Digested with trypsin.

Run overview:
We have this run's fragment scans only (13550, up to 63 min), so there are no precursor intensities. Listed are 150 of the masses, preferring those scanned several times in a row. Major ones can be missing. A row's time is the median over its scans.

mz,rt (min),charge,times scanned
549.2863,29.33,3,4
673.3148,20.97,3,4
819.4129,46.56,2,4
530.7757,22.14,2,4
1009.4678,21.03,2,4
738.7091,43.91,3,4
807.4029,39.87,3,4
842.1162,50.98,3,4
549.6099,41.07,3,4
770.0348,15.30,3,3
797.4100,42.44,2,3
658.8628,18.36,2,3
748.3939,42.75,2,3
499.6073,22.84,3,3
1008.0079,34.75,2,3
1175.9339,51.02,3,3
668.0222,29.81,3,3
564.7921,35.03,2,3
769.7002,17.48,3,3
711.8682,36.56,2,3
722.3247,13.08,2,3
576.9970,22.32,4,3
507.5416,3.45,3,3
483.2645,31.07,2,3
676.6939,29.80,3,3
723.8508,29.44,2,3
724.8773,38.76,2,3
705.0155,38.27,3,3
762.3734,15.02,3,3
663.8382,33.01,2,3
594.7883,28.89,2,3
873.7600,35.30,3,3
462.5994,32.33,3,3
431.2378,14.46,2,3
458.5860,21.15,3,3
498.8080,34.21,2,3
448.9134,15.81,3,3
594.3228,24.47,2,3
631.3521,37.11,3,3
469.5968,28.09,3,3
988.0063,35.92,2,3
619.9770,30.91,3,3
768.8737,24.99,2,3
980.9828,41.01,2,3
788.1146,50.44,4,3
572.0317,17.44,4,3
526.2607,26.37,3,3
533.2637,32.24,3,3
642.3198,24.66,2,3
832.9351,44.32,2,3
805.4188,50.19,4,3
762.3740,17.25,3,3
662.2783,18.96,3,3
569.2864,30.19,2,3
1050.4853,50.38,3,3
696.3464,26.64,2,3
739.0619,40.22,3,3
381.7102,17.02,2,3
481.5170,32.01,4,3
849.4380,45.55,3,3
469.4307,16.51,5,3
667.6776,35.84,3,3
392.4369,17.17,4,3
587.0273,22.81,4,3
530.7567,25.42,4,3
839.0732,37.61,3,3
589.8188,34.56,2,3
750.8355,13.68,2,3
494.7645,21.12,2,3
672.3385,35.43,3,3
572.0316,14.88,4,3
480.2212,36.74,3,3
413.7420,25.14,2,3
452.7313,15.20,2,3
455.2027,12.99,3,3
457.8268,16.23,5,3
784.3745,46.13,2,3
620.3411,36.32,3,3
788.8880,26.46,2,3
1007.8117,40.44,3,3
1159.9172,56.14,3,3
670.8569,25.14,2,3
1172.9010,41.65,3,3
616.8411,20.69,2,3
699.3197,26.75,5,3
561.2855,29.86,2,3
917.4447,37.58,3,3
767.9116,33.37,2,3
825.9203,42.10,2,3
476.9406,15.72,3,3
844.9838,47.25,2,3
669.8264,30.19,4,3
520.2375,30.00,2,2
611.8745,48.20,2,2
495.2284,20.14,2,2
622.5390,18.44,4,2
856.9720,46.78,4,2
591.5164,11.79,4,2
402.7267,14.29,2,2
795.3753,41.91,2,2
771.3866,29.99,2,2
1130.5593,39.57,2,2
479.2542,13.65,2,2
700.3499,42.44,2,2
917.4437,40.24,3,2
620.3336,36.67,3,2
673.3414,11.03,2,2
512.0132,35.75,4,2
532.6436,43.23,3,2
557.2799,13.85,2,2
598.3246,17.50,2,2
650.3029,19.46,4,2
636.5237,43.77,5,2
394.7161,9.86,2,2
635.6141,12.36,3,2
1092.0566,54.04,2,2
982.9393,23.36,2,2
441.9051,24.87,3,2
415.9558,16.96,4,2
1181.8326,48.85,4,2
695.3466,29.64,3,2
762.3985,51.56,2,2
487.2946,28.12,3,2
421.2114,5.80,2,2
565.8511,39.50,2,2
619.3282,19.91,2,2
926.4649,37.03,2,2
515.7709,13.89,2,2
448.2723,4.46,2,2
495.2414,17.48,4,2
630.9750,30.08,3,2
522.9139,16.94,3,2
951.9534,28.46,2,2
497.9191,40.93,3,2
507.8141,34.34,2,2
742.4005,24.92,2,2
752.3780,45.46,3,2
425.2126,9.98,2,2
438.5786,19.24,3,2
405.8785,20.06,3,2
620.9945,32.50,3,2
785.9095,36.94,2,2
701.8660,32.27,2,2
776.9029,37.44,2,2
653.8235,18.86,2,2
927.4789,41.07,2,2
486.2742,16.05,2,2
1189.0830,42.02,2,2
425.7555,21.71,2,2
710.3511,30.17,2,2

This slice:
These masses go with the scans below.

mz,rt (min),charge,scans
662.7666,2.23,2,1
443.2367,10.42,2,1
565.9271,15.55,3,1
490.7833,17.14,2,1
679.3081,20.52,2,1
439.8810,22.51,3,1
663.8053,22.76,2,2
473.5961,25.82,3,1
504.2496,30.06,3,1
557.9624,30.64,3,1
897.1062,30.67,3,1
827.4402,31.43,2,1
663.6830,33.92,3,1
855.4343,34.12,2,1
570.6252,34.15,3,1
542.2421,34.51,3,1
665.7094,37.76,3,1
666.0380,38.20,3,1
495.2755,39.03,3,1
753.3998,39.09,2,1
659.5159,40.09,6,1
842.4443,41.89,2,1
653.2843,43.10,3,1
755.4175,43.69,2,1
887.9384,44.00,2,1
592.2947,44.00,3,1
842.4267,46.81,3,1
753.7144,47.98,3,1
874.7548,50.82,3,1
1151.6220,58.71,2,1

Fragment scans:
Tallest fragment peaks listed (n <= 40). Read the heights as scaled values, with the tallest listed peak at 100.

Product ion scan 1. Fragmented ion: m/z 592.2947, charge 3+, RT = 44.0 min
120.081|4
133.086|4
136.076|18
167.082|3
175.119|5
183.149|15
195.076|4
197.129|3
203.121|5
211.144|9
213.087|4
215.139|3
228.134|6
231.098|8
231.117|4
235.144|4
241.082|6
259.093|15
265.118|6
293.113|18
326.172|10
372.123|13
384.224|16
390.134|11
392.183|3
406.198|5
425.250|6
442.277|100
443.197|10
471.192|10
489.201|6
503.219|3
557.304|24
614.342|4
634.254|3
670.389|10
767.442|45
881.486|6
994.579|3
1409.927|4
Best hit: EEMVYELNPLDPLGR
Confidence: 99%
Not ruled out: none found
Peak assignments: 175.119 = y(1), 442.277 = y(4), 557.304 = y(5), 670.389 = y(6), 767.442 = y(7), 384.224 = y(7)(2+), 881.486 = y(8), 259.093 = b(2), 390.134 = b(3), 489.201 = b(4), 425.250 = y(4)-NH3, 241.082 = b(2)-H2O, 372.123 = b(3)-H2O, 471.192 = b(4)-H2O, 634.254 = b(5)-H2O, 231.098 = a(2), 183.149 = internal-PL-CO, 203.121 = internal-MV-CO, 211.144 = internal-PL, 213.087 = internal-DP, 228.134 = internal-LN, 231.117 = internal-MV, 265.118 = internal-YE-CO, 293.113 = internal-YE, 326.172 = internal-PLD, 392.183 = internal-VYE, 406.198 = internal-YEL, 136.076 = Imm-Y

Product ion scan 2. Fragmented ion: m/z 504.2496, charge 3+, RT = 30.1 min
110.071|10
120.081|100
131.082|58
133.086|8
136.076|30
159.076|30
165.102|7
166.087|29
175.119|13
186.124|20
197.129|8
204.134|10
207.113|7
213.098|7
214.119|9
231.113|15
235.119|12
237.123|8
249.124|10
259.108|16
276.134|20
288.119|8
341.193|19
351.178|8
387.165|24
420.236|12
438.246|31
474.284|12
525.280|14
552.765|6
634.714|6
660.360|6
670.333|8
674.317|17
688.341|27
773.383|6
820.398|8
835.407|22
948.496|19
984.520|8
Best hit: SAEFQLFYSPHGK
Confidence: 99%
Not ruled out: none found
Peak assignments: 204.134 = y(2), 341.193 = y(3), 438.246 = y(4), 525.280 = y(5), 688.341 = y(6), 835.407 = y(7), 948.496 = y(8), 159.076 = b(2), 288.119 = b(3), 186.124 = y(2)-H2O, 420.236 = y(4)-H2O, 670.333 = y(6)-H2O, 131.082 = a(2), 235.119 = internal-PH, 276.134 = internal-FQ, 110.071 = Imm-H, 120.081 = Imm-F, 136.076 = Imm-Y

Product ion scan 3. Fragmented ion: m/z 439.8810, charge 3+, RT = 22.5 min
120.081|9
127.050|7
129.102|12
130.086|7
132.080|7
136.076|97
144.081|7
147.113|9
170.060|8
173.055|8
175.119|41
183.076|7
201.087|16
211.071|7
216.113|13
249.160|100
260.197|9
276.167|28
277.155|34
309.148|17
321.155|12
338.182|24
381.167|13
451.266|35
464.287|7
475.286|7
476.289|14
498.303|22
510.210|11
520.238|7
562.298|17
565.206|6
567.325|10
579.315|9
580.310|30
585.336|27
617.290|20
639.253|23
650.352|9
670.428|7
Best hit: [Carbamidomethyl]-WHEEVEIYR
Confidence: 50%
Not ruled out: WH[Carbamidomethyl]EEVEIYR [25%]
Peak assignments for the first candidate: 175.119 = y(1), 338.182 = y(2), 451.266 = y(3), 580.310 = y(4), 381.167 = b(2), 510.210 = b(3), 639.253 = b(4), 321.155 = y(2)-NH3, 562.298 = y(4)-H2O, 216.113 = a(1), 249.160 = internal-IY-CO, 277.155 = internal-IY, 136.076 = Imm-Y

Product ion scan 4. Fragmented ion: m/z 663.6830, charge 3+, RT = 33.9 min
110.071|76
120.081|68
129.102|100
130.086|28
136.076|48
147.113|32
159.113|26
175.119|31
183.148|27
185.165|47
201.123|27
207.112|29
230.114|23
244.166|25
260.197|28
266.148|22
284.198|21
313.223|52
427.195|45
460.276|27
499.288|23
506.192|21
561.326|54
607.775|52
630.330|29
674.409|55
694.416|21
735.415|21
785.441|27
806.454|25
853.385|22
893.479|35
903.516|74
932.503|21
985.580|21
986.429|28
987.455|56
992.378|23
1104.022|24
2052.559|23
Best hit: KAIGEMDNQVTQLTAELK
Confidence: 99%
Not ruled out: none found
Peak assignments: 147.113 = y(1), 260.197 = y(2), 460.276 = y(4), 561.326 = y(5), 674.409 = y(6), 903.516 = y(8), 313.223 = b(3), 499.288 = b(5), 630.330 = b(6), 987.455 = b(9), 129.102 = y(1)-H2O, 130.086 = y(1)-NH3, 785.441 = y(7)-NH3

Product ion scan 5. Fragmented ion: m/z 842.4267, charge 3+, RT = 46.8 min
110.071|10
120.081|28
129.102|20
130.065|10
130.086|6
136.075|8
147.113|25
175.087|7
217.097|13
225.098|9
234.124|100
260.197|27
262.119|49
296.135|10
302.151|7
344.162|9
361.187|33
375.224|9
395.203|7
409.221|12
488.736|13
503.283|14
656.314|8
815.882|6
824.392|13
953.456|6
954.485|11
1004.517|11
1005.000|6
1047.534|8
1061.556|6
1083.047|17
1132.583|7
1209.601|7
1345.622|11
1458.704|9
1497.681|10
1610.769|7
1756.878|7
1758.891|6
Best hit: NFVASHIANILNSEDLYVQDLK with a sodium ion in place of a proton (+21.982 Da); the site is not settled
Confidence: 90%
Not ruled out: none found
Peak assignments: 147.113 = y(1), 260.197 = y(2), 375.224 = y(3), 503.283 = y(4), 1345.622 = y(11), 1458.704 = y(12), 1756.878 = y(15), 1047.534 = y(18)(2+), 1083.047 = y(19)(2+), 1132.583 = y(20)(2+), 262.119 = b(2), 361.187 = b(3), 656.314 = b(6), 954.485 = b(9), 824.392 = b(15)(2+), 129.102 = y(1)-H2O, 130.086 = y(1)-NH3, 344.162 = b(3)-NH3, 815.882 = b(15)-NH3(2+), 953.456 = b(17)-H2O(2+), 234.124 = a(2), 225.098 = internal-SH, 296.135 = internal-ASH, 395.203 = internal-VASH, 409.221 = internal-ASHI, 110.071 = Imm-H, 120.081 = Imm-F, 136.075 = Imm-Y

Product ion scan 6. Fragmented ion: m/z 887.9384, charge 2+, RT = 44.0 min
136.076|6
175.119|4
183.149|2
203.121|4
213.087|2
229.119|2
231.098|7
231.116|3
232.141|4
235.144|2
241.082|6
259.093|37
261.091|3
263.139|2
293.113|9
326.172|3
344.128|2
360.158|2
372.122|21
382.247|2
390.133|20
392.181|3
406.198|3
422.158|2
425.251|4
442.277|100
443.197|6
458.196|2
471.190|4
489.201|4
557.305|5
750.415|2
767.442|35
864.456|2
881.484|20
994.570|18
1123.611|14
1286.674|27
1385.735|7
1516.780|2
The same neutral mass as scan 1, in a different charge state and at about the same time. The peaks in common include scan 1's b(2), b(3), b(4), y(1), y(4), y(5), y(7) and y(8).
Best hit: EEMVYELNPLDPLGR
Confidence: 99%
Not ruled out: none found
Peak assignments: 175.119 = y(1), 232.141 = y(2), 442.277 = y(4), 557.305 = y(5), 767.442 = y(7), 881.484 = y(8), 994.570 = y(9), 1123.611 = y(10), 1286.674 = y(11), 1385.735 = y(12), 1516.780 = y(13), 259.093 = b(2), 390.133 = b(3), 489.201 = b(4), 425.251 = y(4)-NH3, 750.415 = y(7)-NH3, 864.456 = y(8)-NH3, 241.082 = b(2)-H2O, 372.122 = b(3)-H2O, 471.190 = b(4)-H2O, 231.098 = a(2), 203.121 = internal-MV-CO, 213.087 = internal-DP, 229.119 = internal-LD, 231.116 = internal-MV, 235.144 = internal-VY-CO, 261.091 = internal-EM, 263.139 = internal-VY, 293.113 = internal-YE, 326.172 = internal-PLD, 360.158 = internal-EMV, 392.181 = internal-VYE, 406.198 = internal-YEL, 136.076 = Imm-Y

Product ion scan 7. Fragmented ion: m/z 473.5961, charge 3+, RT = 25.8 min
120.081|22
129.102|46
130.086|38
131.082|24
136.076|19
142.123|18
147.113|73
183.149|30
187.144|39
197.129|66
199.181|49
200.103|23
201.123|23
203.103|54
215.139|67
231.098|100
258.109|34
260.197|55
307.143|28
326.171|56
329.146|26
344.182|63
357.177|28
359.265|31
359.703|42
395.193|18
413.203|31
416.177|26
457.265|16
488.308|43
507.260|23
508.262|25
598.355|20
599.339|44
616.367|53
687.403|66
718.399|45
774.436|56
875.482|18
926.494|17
Best hit: ITELSTSAQEVIK
Confidence: 99%
Not ruled out: none found
Peak assignments: 147.113 = y(1), 260.197 = y(2), 359.265 = y(3), 488.308 = y(4), 616.367 = y(5), 687.403 = y(6), 774.436 = y(7), 875.482 = y(8), 215.139 = b(2), 344.182 = b(3), 457.265 = b(4), 129.102 = y(1)-H2O, 130.086 = y(1)-NH3, 598.355 = y(5)-H2O, 599.339 = y(5)-NH3, 197.129 = b(2)-H2O, 326.171 = b(3)-H2O, 187.144 = a(2), 200.103 = internal-AQ, 201.123 = internal-LS, 203.103 = internal-TE-CO, 231.098 = internal-TE, 258.109 = internal-QE, 329.146 = internal-AQE, 357.177 = internal-QEV, 416.177 = internal-SAQE

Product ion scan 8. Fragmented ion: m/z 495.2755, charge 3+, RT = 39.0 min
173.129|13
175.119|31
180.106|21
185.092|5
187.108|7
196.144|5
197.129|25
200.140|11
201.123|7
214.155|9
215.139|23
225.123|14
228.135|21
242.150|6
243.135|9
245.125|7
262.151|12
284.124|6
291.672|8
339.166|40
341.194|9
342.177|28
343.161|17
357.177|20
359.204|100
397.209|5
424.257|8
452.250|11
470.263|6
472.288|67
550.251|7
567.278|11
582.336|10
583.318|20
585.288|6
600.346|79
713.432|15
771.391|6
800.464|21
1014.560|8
Best hit: ELNLDVSIQLPSR
Confidence: 50%
Not ruled out: ELNLDVSLQLPSR [50%]
Peak assignments for the first candidate: 175.119 = y(1), 262.151 = y(2), 359.204 = y(3), 180.106 = y(3)(2+), 472.288 = y(4), 600.346 = y(5), 713.432 = y(6), 800.464 = y(7), 1014.560 = y(9), 243.135 = b(2), 357.177 = b(3), 470.263 = b(4), 585.288 = b(5), 771.391 = b(7), 245.125 = y(2)-NH3, 341.194 = y(3)-H2O, 342.177 = y(3)-NH3, 228.135 = y(4)-NH3(2+), 582.336 = y(5)-H2O, 583.318 = y(5)-NH3, 291.672 = y(5)-H2O(2+), 225.123 = b(2)-H2O, 339.166 = b(3)-H2O, 452.250 = b(4)-H2O, 567.278 = b(5)-H2O, 215.139 = a(2), 173.129 = internal-SI-CO, 185.092 = internal-PS, 187.108 = internal-VS, 201.123 = internal-SI, 214.155 = internal-IQ-CO, 242.150 = internal-IQ, 343.161 = internal-NLD

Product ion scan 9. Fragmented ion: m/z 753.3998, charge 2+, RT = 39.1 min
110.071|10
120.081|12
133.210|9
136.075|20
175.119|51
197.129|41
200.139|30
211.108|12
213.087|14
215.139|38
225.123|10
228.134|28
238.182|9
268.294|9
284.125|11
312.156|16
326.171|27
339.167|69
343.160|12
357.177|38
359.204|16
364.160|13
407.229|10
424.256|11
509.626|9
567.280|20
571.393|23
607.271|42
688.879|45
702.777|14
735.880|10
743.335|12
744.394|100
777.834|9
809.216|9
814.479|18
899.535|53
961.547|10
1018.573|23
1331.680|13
Best hit: ELNLDVSIQLPSR, carrying a sodium ion in place of a proton (+21.982 Da) at an undetermined site
Confidence: 15%
Not ruled out: ELNLDVSLQLPSR + a sodium ion in place of a proton (+21.982 Da) (site open) [15%]
Peak assignments for the first candidate: 175.119 = y(1), 359.204 = y(3), 899.535 = y(8), 688.879 = y(12)(2+), 357.177 = b(3), 607.271 = b(5), 1331.680 = b(12), 225.123 = b(2)-H2O, 339.167 = b(3)-H2O, 215.139 = a(2), 744.394 = parent-H2O(2+), 200.139 = internal-LN-CO, 228.134 = internal-LN

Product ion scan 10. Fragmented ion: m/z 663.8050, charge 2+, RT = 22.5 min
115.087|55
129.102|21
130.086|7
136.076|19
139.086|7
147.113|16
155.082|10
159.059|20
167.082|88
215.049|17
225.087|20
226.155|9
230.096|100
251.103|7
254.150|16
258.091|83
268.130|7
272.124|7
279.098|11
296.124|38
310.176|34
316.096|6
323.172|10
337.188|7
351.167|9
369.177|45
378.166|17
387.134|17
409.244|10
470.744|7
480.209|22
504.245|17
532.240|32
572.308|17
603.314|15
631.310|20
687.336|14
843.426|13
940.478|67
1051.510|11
Best hit: [Delta:H(2)C(2)]-AC[Carbamidomethyl]EPGVDYVYK
Confidence: 85%
Not ruled out: none found
Peak assignments: 147.113 = y(1), 310.176 = y(2), 409.244 = y(3), 572.308 = y(4), 687.336 = y(5), 843.426 = y(7), 940.478 = y(8), 470.744 = y(8)(2+), 258.091 = b(2), 387.134 = b(3), 129.102 = y(1)-H2O, 130.086 = y(1)-NH3, 1051.510 = y(9)-H2O, 230.096 = a(2), 155.082 = internal-PG, 251.103 = internal-DY-CO, 254.150 = internal-PGV, 272.124 = internal-GVD, 279.098 = internal-DY, 369.177 = internal-PGVD, 378.166 = internal-VDY, 532.240 = internal-PGVDY, 631.310 = internal-PGVDYV, 136.076 = Imm-Y

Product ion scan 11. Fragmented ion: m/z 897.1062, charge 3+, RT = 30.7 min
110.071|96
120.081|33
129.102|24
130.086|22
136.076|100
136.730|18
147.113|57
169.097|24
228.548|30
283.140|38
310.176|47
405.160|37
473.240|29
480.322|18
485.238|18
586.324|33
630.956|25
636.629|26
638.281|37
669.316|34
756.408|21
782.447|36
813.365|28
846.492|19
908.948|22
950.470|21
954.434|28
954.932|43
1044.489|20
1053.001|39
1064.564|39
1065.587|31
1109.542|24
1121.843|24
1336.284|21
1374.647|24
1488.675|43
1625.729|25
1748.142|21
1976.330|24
Best hit: C[Carbamidomethyl]PFPSRPDNGFVNHPANPVLYYK
Confidence: 90%
Not ruled out: none found
Peak assignments: 147.113 = y(1), 310.176 = y(2), 473.240 = y(3), 586.324 = y(4), 782.447 = y(6), 1064.564 = y(9), 405.160 = b(3), 638.281 = b(11)(2+), 1374.647 = b(12), 1488.675 = b(13), 1625.729 = b(14), 813.365 = b(14)(2+), 954.434 = b(17)(2+), 129.102 = y(1)-H2O, 130.086 = y(1)-NH3, 169.097 = internal-PA, 283.140 = internal-PAN, 110.071 = Imm-H, 120.081 = Imm-F, 136.076 = Imm-Y, 954.932 = b(17)(2+) M+1

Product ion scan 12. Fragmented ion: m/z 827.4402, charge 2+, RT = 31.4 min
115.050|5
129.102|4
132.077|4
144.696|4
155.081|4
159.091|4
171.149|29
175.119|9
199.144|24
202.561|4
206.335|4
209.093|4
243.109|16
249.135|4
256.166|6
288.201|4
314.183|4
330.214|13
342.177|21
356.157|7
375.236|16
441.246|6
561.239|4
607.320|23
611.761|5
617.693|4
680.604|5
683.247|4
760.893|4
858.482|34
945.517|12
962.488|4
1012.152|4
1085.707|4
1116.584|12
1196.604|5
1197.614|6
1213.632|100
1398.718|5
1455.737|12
Best hit: VVGGQPGNSPWTVSLR
Confidence: 99%
Not ruled out: none found
Peak assignments: 175.119 = y(1), 288.201 = y(2), 375.236 = y(3), 858.482 = y(7), 945.517 = y(8), 1116.584 = y(10), 1213.632 = y(11), 607.320 = y(11)(2+), 1398.718 = y(13), 1455.737 = y(14), 199.144 = b(2), 256.166 = b(3), 441.246 = b(5), 1196.604 = y(11)-NH3, 171.149 = a(2), 115.050 = internal-GG, 155.081 = internal-PG, 243.109 = internal-GGQ, 342.177 = internal-VGGQ, 356.157 = internal-PGNS, 159.091 = Imm-W, 1197.614 = y(11)-NH3 M+1

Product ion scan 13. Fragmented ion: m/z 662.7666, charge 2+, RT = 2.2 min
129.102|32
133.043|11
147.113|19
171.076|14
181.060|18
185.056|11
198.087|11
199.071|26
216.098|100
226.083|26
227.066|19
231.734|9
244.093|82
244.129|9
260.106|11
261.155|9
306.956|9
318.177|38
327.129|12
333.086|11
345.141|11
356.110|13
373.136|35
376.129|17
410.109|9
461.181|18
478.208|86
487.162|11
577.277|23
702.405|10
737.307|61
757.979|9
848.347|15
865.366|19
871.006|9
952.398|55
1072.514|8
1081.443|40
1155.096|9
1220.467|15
Best hit: NEESQC[Carbamidomethyl]VC[Carbamidomethyl]GNK
Confidence: 99%
Not ruled out: none found
Peak assignments: 147.113 = y(1), 261.155 = y(2), 318.177 = y(3), 478.208 = y(4), 577.277 = y(5), 737.307 = y(6), 865.366 = y(7), 952.398 = y(8), 1081.443 = y(9), 244.093 = b(2), 373.136 = b(3), 129.102 = y(1)-H2O, 244.129 = y(2)-NH3, 461.181 = y(4)-NH3, 848.347 = y(7)-NH3, 226.083 = b(2)-H2O, 227.066 = b(2)-NH3, 356.110 = b(3)-NH3, 216.098 = a(2), 345.141 = a(3), 260.106 = internal-C[Carbamidomethyl]V, 376.129 = internal-SQC[Carbamidomethyl], 133.043 = Imm-C(cam)

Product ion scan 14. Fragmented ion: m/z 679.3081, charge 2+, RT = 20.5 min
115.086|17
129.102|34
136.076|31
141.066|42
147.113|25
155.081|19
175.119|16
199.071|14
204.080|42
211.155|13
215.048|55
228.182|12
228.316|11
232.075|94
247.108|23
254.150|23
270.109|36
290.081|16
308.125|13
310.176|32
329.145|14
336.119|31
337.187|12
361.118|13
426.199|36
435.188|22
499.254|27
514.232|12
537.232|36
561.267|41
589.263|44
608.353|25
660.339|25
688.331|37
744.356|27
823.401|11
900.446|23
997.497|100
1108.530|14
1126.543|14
Best hit: AC[Carbamidomethyl]EPGVD[Carbamidomethyl]YVYK
Confidence: 70%
Not ruled out: none found
Peak assignments: 147.113 = y(1), 310.176 = y(2), 744.356 = y(5), 900.446 = y(7), 997.497 = y(8), 499.254 = y(8)(2+), 1126.543 = y(9), 232.075 = b(2), 361.118 = b(3), 129.102 = y(1)-H2O, 1108.530 = y(9)-H2O, 204.080 = a(2), 254.150 = internal-PGV, 329.145 = internal-GVD[Carbamidomethyl], 426.199 = internal-PGVD[Carbamidomethyl], 435.188 = internal-VD[Carbamidomethyl]Y, 589.263 = internal-PGVD[Carbamidomethyl]Y, 688.331 = internal-PGVD[Carbamidomethyl]YV, 136.076 = Imm-Y

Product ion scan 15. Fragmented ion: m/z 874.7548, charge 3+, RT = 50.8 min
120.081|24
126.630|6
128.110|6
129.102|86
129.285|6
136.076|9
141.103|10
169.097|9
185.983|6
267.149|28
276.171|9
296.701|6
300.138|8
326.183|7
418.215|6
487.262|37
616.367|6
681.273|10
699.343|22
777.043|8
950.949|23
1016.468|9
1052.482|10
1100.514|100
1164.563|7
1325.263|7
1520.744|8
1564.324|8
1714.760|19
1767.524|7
Best hit: FFKPAMPFDLMVYVTNPDGSPAR with a sodium ion in place of a proton (+21.982 Da); the site is not settled
Confidence: 40%
Not ruled out: none found
Peak assignments: 487.262 = y(5), 699.343 = y(7), 950.949 = y(17)(2+), 1016.468 = y(18)(2+), 1100.514 = y(20)(2+), 1164.563 = y(21)(2+), 326.183 = y(3)-NH3, 267.149 = a(2), 141.103 = internal-PA-CO, 169.097 = internal-PA, 276.171 = internal-FK, 300.138 = internal-PAM, 681.273 = internal-PAMPFD[Cation:Na], 120.081 = Imm-F, 136.076 = Imm-Y

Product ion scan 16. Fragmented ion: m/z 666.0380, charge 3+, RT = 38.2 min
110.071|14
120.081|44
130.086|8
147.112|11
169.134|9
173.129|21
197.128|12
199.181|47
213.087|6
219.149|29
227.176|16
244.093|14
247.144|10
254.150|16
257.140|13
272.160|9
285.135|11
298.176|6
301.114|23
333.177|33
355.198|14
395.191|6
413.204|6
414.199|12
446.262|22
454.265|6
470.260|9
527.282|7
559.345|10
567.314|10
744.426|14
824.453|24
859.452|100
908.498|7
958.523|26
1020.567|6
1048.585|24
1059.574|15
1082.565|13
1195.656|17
Best hit: LIQDPVTGLTVN[Deamidated]GQIIGEK
Confidence: 99%
Not ruled out: none found
Peak assignments: 147.112 = y(1), 333.177 = y(3), 446.262 = y(4), 559.345 = y(5), 744.426 = y(7), 859.452 = y(8), 958.523 = y(9), 1059.574 = y(10), 227.176 = b(2), 470.260 = b(4), 567.314 = b(5), 824.453 = b(8), 130.086 = y(1)-NH3, 1020.567 = b(10)-H2O, 199.181 = a(2), 169.134 = internal-PV-CO, 197.128 = internal-PV, 213.087 = internal-DP, 244.093 = internal-QD, 254.150 = internal-TGL-H2O, 272.160 = internal-TGL, 298.176 = internal-PVT, 301.114 = internal-N[Deamidated]GQ, 355.198 = internal-PVTG, 413.204 = internal-DPVT, 414.199 = internal-N[Deamidated]GQI

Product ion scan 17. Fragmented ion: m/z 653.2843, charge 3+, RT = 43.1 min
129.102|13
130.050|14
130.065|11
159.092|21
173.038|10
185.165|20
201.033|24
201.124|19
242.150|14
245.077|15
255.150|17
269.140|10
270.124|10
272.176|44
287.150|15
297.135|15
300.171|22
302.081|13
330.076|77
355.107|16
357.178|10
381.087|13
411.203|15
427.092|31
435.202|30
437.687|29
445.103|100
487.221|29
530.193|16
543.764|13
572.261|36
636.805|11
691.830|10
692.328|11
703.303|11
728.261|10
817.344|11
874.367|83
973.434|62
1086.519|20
Best hit: C[Pyro-carbamidomethyl]GEDLQWLVGNMHC[Carbamidomethyl]QK
Confidence: 75%
Not ruled out: none found
Peak assignments: 435.202 = y(3), 572.261 = y(4), 703.303 = y(5), 817.344 = y(6), 874.367 = y(7), 437.687 = y(7)(2+), 973.434 = y(8), 487.221 = y(8)(2+), 1086.519 = y(9), 543.764 = y(9)(2+), 636.805 = y(10)(2+), 201.033 = b(2), 330.076 = b(3), 445.103 = b(4), 129.102 = y(1)-H2O, 427.092 = b(4)-H2O, 173.038 = a(2), 302.081 = a(3), 242.150 = internal-LQ, 245.077 = internal-ED, 272.176 = internal-WL-CO, 300.171 = internal-WL, 357.178 = internal-DLQ, 159.092 = Imm-W

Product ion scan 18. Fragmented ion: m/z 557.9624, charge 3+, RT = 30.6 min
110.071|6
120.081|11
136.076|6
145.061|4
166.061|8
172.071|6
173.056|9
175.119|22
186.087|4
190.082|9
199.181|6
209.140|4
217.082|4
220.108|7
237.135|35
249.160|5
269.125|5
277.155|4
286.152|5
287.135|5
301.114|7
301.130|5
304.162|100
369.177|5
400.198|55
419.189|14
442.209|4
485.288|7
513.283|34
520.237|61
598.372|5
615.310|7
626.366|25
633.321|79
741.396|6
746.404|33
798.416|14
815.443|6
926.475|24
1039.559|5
Best hit: VHYILN[Deamidated]GQILTDER
Confidence: 99%
Not ruled out: none found
Peak assignments: 175.119 = y(1), 304.162 = y(2), 419.189 = y(3), 520.237 = y(4), 633.321 = y(5), 746.404 = y(6), 237.135 = b(2), 400.198 = b(3), 513.283 = b(4), 626.366 = b(5), 741.396 = b(6), 798.416 = b(7), 926.475 = b(8), 1039.559 = b(9), 286.152 = y(2)-H2O, 287.135 = y(2)-NH3, 615.310 = y(5)-H2O, 209.140 = a(2), 485.288 = a(4), 598.372 = a(5), 145.061 = internal-N[Deamidated]G-CO, 173.056 = internal-N[Deamidated]G, 186.087 = internal-GQ, 217.082 = internal-TD, 249.160 = internal-YI-CO, 277.155 = internal-YI, 301.114 = internal-N[Deamidated]GQ, 301.130 = internal-HY, 110.071 = Imm-H, 136.076 = Imm-Y

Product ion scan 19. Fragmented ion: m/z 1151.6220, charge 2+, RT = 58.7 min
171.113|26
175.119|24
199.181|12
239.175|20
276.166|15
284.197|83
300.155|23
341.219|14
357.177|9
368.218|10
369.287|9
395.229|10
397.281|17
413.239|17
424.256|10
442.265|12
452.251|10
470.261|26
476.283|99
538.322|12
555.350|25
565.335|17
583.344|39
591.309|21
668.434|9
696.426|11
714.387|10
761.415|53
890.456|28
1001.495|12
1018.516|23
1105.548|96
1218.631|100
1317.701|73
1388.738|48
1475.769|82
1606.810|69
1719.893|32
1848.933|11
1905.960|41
Best hit: GLLIGEIMSAVLSQEGIDSLTR
Confidence: 99%
Not ruled out: none found
Peak assignments: 175.119 = y(1), 276.166 = y(2), 476.283 = y(4), 591.309 = y(5), 761.415 = y(7), 890.456 = y(8), 1018.516 = y(9), 1105.548 = y(10), 1218.631 = y(11), 1317.701 = y(12), 1388.738 = y(13), 1475.769 = y(14), 1606.810 = y(15), 1719.893 = y(16), 1848.933 = y(17), 1905.960 = y(18), 171.113 = b(2), 284.197 = b(3), 397.281 = b(4), 583.344 = b(6), 696.426 = b(7), 1001.495 = y(9)-NH3, 565.335 = b(6)-H2O, 369.287 = a(4), 555.350 = a(6), 668.434 = a(7), 300.155 = internal-IGE, 413.239 = internal-LIGE

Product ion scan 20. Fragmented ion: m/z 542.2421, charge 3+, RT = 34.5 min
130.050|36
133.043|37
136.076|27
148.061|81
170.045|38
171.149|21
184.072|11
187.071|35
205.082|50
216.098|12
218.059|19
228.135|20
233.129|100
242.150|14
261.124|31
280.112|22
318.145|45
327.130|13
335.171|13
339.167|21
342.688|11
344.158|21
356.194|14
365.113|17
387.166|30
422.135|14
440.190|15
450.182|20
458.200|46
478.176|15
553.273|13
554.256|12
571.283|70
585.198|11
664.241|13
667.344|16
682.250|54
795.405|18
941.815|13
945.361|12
Best hit: NTQNLLQMPYGC[Carbamidomethyl]GE
Confidence: 99%
Not ruled out: none found
Peak assignments: 148.061 = y(1), 205.082 = y(2), 365.113 = y(3), 422.135 = y(4), 585.198 = y(5), 682.250 = y(6), 216.098 = b(2), 344.158 = b(3), 458.200 = b(4), 571.283 = b(5), 130.050 = y(1)-H2O, 187.071 = y(2)-H2O, 664.241 = y(6)-H2O, 327.130 = b(3)-NH3, 440.190 = b(4)-H2O, 553.273 = b(5)-H2O, 554.256 = b(5)-NH3, 667.344 = b(6)-NH3, 795.405 = b(7)-NH3, 218.059 = internal-GC[Carbamidomethyl], 228.135 = internal-NL, 233.129 = internal-PY-CO, 242.150 = internal-LQ, 261.124 = internal-PY, 318.145 = internal-PYG, 356.194 = internal-QNL, 478.176 = internal-PYGC[Carbamidomethyl], 133.043 = Imm-C(cam), 136.076 = Imm-Y

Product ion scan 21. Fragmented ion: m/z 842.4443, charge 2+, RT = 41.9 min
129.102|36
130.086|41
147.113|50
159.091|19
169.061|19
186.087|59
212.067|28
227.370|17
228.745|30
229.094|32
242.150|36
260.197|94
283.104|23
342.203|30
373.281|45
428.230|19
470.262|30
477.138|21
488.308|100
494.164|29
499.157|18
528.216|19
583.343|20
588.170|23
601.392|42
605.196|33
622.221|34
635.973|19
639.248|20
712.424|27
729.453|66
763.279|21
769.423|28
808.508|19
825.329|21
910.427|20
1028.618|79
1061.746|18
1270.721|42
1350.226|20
Best hit: ANNNNQWLQIDLLK
Confidence: 99%
Not ruled out: none found
Peak assignments: 147.113 = y(1), 260.197 = y(2), 373.281 = y(3), 488.308 = y(4), 601.392 = y(5), 729.453 = y(6), 1028.618 = y(8), 1270.721 = y(10), 186.087 = b(2), 528.216 = b(5), 129.102 = y(1)-H2O, 130.086 = y(1)-NH3, 712.424 = y(6)-NH3, 169.061 = b(2)-NH3, 283.104 = b(3)-NH3, 639.248 = b(6)-NH3, 825.329 = b(7)-NH3, 229.094 = internal-NN, 242.150 = internal-LQ, 342.203 = internal-IDL, 428.230 = internal-QWL, 470.262 = internal-LQID, 159.091 = Imm-W

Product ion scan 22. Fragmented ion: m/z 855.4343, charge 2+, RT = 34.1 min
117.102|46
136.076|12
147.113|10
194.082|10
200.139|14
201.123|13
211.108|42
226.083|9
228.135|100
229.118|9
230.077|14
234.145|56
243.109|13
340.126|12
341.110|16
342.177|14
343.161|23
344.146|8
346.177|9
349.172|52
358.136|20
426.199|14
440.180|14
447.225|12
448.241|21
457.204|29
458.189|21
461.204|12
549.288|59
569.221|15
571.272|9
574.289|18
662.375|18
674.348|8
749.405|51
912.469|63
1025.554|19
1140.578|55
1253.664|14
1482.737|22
Best hit: VQNDIDIYSLTVDSK
Confidence: 99%
Not ruled out: none found
Peak assignments: 147.113 = y(1), 234.145 = y(2), 349.172 = y(3), 448.241 = y(4), 549.288 = y(5), 662.375 = y(6), 749.405 = y(7), 912.469 = y(8), 1025.554 = y(9), 1140.578 = y(10), 1253.664 = y(11), 1482.737 = y(13), 228.135 = b(2), 342.177 = b(3), 457.204 = b(4), 211.108 = b(2)-NH3, 440.180 = b(4)-NH3, 200.139 = a(2), 201.123 = internal-SL, 229.118 = internal-DI, 230.077 = internal-ND, 243.109 = internal-QN, 343.161 = internal-NDI, 344.146 = internal-DID, 358.136 = internal-QND, 458.189 = internal-NDID, 136.076 = Imm-Y

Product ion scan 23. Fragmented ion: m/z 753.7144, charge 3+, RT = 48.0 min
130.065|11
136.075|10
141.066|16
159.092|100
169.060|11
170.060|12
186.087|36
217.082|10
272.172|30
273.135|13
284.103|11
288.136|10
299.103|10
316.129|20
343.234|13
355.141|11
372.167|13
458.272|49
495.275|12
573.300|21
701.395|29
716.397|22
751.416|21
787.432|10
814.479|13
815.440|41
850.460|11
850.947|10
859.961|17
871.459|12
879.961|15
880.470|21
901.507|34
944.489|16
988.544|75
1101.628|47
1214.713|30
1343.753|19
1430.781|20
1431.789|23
Best hit: ANWEEGAASELLSSLKDSVPR
Confidence: 99%
Not ruled out: none found
Peak assignments: 272.172 = y(2), 458.272 = y(4), 573.300 = y(5), 701.395 = y(6), 814.479 = y(7), 901.507 = y(8), 988.544 = y(9), 1101.628 = y(10), 1214.713 = y(11), 1343.753 = y(12), 1430.781 = y(13), 751.416 = y(14)(2+), 815.440 = y(16)(2+), 879.961 = y(17)(2+), 944.489 = y(18)(2+), 186.087 = b(2), 372.167 = b(3), 871.459 = y(17)-NH3(2+), 169.060 = b(2)-NH3, 355.141 = b(3)-NH3, 217.082 = internal-SE, 288.136 = internal-WE-CO, 316.129 = internal-WE, 159.092 = Imm-W, 880.470 = y(17)(2+) M+1, 1431.789 = y(13) M+1

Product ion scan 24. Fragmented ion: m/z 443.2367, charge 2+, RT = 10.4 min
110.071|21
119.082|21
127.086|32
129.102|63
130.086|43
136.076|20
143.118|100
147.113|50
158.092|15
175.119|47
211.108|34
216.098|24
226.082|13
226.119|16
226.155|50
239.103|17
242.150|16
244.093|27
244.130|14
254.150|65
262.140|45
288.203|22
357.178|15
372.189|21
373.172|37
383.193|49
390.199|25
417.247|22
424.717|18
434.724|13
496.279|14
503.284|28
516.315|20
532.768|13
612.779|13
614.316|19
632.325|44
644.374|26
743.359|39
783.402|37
Best hit: [Delta:H(2)C(2)]-VQELQDK
Confidence: 90%
Not ruled out: none found
Peak assignments: 147.113 = y(1), 262.140 = y(2), 390.199 = y(3), 503.284 = y(4), 632.325 = y(5), 254.150 = b(2), 383.193 = b(3), 496.279 = b(4), 129.102 = y(1)-H2O, 130.086 = y(1)-NH3, 244.130 = y(2)-H2O, 372.189 = y(3)-H2O, 373.172 = y(3)-NH3, 614.316 = y(5)-H2O, 743.359 = y(6)-NH3, 226.155 = a(2), 434.724 = parent-NH3(2+), 216.098 = internal-QD-CO, 242.150 = internal-LQ, 244.093 = internal-QD, 357.178 = internal-LQD

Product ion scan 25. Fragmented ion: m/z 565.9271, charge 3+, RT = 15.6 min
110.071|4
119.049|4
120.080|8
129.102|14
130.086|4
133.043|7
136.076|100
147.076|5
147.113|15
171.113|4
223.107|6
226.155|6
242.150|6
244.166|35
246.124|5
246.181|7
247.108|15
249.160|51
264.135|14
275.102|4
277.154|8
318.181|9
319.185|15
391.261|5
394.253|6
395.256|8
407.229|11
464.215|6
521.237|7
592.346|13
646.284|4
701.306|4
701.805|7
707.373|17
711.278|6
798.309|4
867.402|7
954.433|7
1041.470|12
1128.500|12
Best hit: YLQYSSSC[Carbamidomethyl]N[Deamidated]GKYPK
Confidence: 99%
Not ruled out: none found
Peak assignments: 147.113 = y(1), 244.166 = y(2), 407.229 = y(3), 592.346 = y(5), 707.373 = y(6), 867.402 = y(7), 954.433 = y(8), 1041.470 = y(9), 521.237 = y(9)(2+), 1128.500 = y(10), 646.284 = y(11)(2+), 277.154 = b(2), 129.102 = y(1)-H2O, 130.086 = y(1)-NH3, 226.155 = y(2)-H2O, 701.306 = y(12)-H2O(2+), 701.805 = y(12)-NH3(2+), 249.160 = a(2), 242.150 = internal-LQ, 464.215 = internal-N[Deamidated]GKY, 133.043 = Imm-C(cam), 136.076 = Imm-Y

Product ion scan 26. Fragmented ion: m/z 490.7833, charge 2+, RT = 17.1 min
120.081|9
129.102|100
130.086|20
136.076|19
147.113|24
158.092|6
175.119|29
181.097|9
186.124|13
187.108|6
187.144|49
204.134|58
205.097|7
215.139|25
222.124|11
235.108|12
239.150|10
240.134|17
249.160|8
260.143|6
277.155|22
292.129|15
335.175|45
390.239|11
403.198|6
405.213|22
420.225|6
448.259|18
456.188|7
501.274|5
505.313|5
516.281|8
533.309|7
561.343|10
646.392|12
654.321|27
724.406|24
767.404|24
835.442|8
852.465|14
Best hit: KQYLIMGK
Confidence: 99%
Not ruled out: none found
Peak assignments: 147.113 = y(1), 204.134 = y(2), 335.175 = y(3), 448.259 = y(4), 561.343 = y(5), 724.406 = y(6), 852.465 = y(7), 420.225 = b(3), 533.309 = b(4), 646.392 = b(5), 129.102 = y(1)-H2O, 130.086 = y(1)-NH3, 186.124 = y(2)-H2O, 187.108 = y(2)-NH3, 835.442 = y(7)-NH3, 239.150 = b(2)-H2O, 240.134 = b(2)-NH3, 403.198 = b(3)-NH3, 516.281 = b(4)-NH3, 505.313 = a(4), 249.160 = internal-YL-CO, 277.155 = internal-YL, 292.129 = internal-QY, 390.239 = internal-YLI, 405.213 = internal-QYL, 136.076 = Imm-Y

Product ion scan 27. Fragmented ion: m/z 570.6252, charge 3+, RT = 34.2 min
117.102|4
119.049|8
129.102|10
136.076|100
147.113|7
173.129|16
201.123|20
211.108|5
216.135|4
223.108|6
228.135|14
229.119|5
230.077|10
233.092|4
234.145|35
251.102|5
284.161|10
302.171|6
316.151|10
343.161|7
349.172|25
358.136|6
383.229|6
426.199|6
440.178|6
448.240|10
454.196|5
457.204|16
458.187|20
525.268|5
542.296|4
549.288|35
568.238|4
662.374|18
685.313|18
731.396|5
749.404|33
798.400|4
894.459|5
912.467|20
The same neutral mass as scan 22, at another charge and at about the same time. Shared peaks include that scan's y(1), y(2), y(3), y(4), y(5), y(6), y(7) and y(8).
Best hit: VQNDIDIYSLTVDSK
Confidence: 99%
Not ruled out: none found
Peak assignments: 147.113 = y(1), 234.145 = y(2), 349.172 = y(3), 448.240 = y(4), 549.288 = y(5), 662.374 = y(6), 749.404 = y(7), 912.467 = y(8), 228.135 = b(2), 457.204 = b(4), 685.313 = b(6), 798.400 = b(7), 129.102 = y(1)-H2O, 216.135 = y(2)-H2O, 731.396 = y(7)-H2O, 894.459 = y(8)-H2O, 211.108 = b(2)-NH3, 440.178 = b(4)-NH3, 173.129 = internal-SL-CO, 201.123 = internal-SL, 223.108 = internal-YS-CO, 229.119 = internal-DI, 230.077 = internal-ND, 233.092 = internal-YS-H2O, 251.102 = internal-YS, 284.161 = internal-SLT-H2O, 302.171 = internal-SLT, 316.151 = internal-TVD, 343.161 = internal-NDI, 358.136 = internal-QND, 458.187 = internal-NDID, 136.076 = Imm-Y

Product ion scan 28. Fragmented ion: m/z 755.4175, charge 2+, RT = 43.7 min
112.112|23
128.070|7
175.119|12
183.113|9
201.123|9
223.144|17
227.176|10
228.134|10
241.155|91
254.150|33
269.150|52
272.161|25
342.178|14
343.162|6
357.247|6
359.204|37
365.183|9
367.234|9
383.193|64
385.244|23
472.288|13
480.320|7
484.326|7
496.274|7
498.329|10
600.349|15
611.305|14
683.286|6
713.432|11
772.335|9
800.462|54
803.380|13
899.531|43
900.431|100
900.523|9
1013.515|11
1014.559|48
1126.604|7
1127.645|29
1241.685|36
Best hit: [Delta:H(2)C(2)]-ELNLDVSIQLPSR
Confidence: 45%
Not ruled out: [Delta:H(2)C(2)]-ELNLDVSLQLPSR [45%]
Peak assignments for the first candidate: 175.119 = y(1), 359.204 = y(3), 472.288 = y(4), 600.349 = y(5), 713.432 = y(6), 800.462 = y(7), 899.531 = y(8), 1014.559 = y(9), 1127.645 = y(10), 1241.685 = y(11), 269.150 = b(2), 383.193 = b(3), 496.274 = b(4), 611.305 = b(5), 342.178 = y(3)-NH3, 365.183 = b(3)-H2O, 128.070 = a(1), 241.155 = a(2), 183.113 = internal-SI-H2O, 201.123 = internal-SI, 228.134 = internal-LN, 343.162 = internal-NLD

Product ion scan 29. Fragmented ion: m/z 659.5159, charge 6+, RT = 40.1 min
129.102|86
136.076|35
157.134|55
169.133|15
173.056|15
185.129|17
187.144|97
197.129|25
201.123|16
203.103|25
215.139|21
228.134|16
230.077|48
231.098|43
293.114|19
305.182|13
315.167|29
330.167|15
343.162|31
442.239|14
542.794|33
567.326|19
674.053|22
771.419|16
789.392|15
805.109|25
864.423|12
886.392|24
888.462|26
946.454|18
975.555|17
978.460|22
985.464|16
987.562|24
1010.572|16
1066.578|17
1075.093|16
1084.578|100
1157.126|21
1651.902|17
Best hit: AISNNEADAVTLDGGLVYEAGLKPNNLKPVVAEFHGTK
Confidence: 90%
Not ruled out: none found
Peak assignments: 305.182 = y(3), 442.239 = y(4), 789.392 = y(7), 888.462 = y(8), 1084.578 = y(10), 542.794 = y(10)(2+), 1010.572 = y(19)(2+), 674.053 = y(19)(3+), 1075.093 = y(20)(2+), 771.419 = y(21)(3+), 185.129 = b(2), 886.392 = b(9), 985.464 = b(10), 129.102 = y(1)-H2O, 1066.578 = y(10)-H2O, 157.134 = a(2), 228.134 = internal-GGL, 230.077 = internal-DGG, 315.167 = internal-ISN, 330.167 = internal-TLD, 343.162 = internal-LDGG, 567.326 = internal-PNNLK, 136.076 = Imm-Y

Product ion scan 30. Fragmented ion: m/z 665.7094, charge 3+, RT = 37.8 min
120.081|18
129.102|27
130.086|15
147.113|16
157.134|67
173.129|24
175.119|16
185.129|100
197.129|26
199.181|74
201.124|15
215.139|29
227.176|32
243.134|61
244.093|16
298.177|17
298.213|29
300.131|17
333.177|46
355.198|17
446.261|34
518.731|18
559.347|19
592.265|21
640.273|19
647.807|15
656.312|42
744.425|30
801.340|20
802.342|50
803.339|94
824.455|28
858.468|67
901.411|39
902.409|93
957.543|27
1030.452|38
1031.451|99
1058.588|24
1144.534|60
Compared with scan 16, the neutral mass is about 0.99 Da lighter. The peaks in common include that scan's b(2), b(8), y(1), y(3), y(4), y(5) and y(7). Shifted by that mass: that scan's y(8) to 858.468, y(9) to 957.543, y(10) to 1058.588.
Best hit: LIQDPVTGLTVNGQIIGEK
Confidence: 99%
Not ruled out: none found
Peak assignments: 147.113 = y(1), 333.177 = y(3), 446.261 = y(4), 559.347 = y(5), 744.425 = y(7), 858.468 = y(8), 957.543 = y(9), 1058.588 = y(10), 227.176 = b(2), 824.455 = b(8), 129.102 = y(1)-H2O, 130.086 = y(1)-NH3, 199.181 = a(2), 298.177 = internal-PVT, 300.131 = internal-NGQ, 355.198 = internal-PVTG

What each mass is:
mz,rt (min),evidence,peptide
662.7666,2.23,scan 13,NEESQC[Carbamidomethyl]VC[Carbamidomethyl]GNK
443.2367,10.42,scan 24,[Delta:H(2)C(2)]-VQELQDK
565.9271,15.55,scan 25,YLQYSSSC[Carbamidomethyl]N[Deamidated]GKYPK
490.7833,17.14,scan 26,KQYLIMGK
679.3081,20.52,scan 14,AC[Carbamidomethyl]EPGVD[Carbamidomethyl]YVYK (uncertain)
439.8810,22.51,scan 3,[Carbamidomethyl]-WHEEVEIYR (only a guess)
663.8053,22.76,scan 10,[Delta:H(2)C(2)]-AC[Carbamidomethyl]EPGVDYVYK
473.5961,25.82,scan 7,ITELSTSAQEVIK
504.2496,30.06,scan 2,SAEFQLFYSPHGK
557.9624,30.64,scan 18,VHYILN[Deamidated]GQILTDER
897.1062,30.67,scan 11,C[Carbamidomethyl]PFPSRPDNGFVNHPANPVLYYK
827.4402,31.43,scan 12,VVGGQPGNSPWTVSLR
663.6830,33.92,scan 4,KAIGEMDNQVTQLTAELK
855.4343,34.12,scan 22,VQNDIDIYSLTVDSK
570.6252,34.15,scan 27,VQNDIDIYSLTVDSK
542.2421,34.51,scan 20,NTQNLLQMPYGC[Carbamidomethyl]GE
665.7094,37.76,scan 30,LIQDPVTGLTVNGQIIGEK
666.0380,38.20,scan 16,LIQDPVTGLTVN[Deamidated]GQIIGEK
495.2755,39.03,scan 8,ELNLDVSIQLPSR (I or L uncertain)
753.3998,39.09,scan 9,"ELNLDVSIQLPSR plus a sodium ion in place of a proton (+21.982 Da), site not determined (only a guess)"
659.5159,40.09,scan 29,AISNNEADAVTLDGGLVYEAGLKPNNLKPVVAEFHGTK
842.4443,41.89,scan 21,ANNNNQWLQIDLLK
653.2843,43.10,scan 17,C[Pyro-carbamidomethyl]GEDLQWLVGNMHC[Carbamidomethyl]QK (uncertain)
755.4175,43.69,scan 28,[Delta:H(2)C(2)]-ELNLDVSIQLPSR (I or L uncertain)
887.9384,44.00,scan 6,EEMVYELNPLDPLGR
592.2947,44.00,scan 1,EEMVYELNPLDPLGR
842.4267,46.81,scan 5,NFVASHIANILNSEDLYVQDLK with a sodium ion in place of a proton (+21.982 Da) (unlocalised)
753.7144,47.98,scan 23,ANWEEGAASELLSSLKDSVPR
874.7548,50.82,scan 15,FFKPAMPFDLMVYVTNPDGSPAR + a sodium ion in place of a proton (+21.982 Da) (site open) (only a guess)
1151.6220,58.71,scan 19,GLLIGEIMSAVLSQEGIDSLTR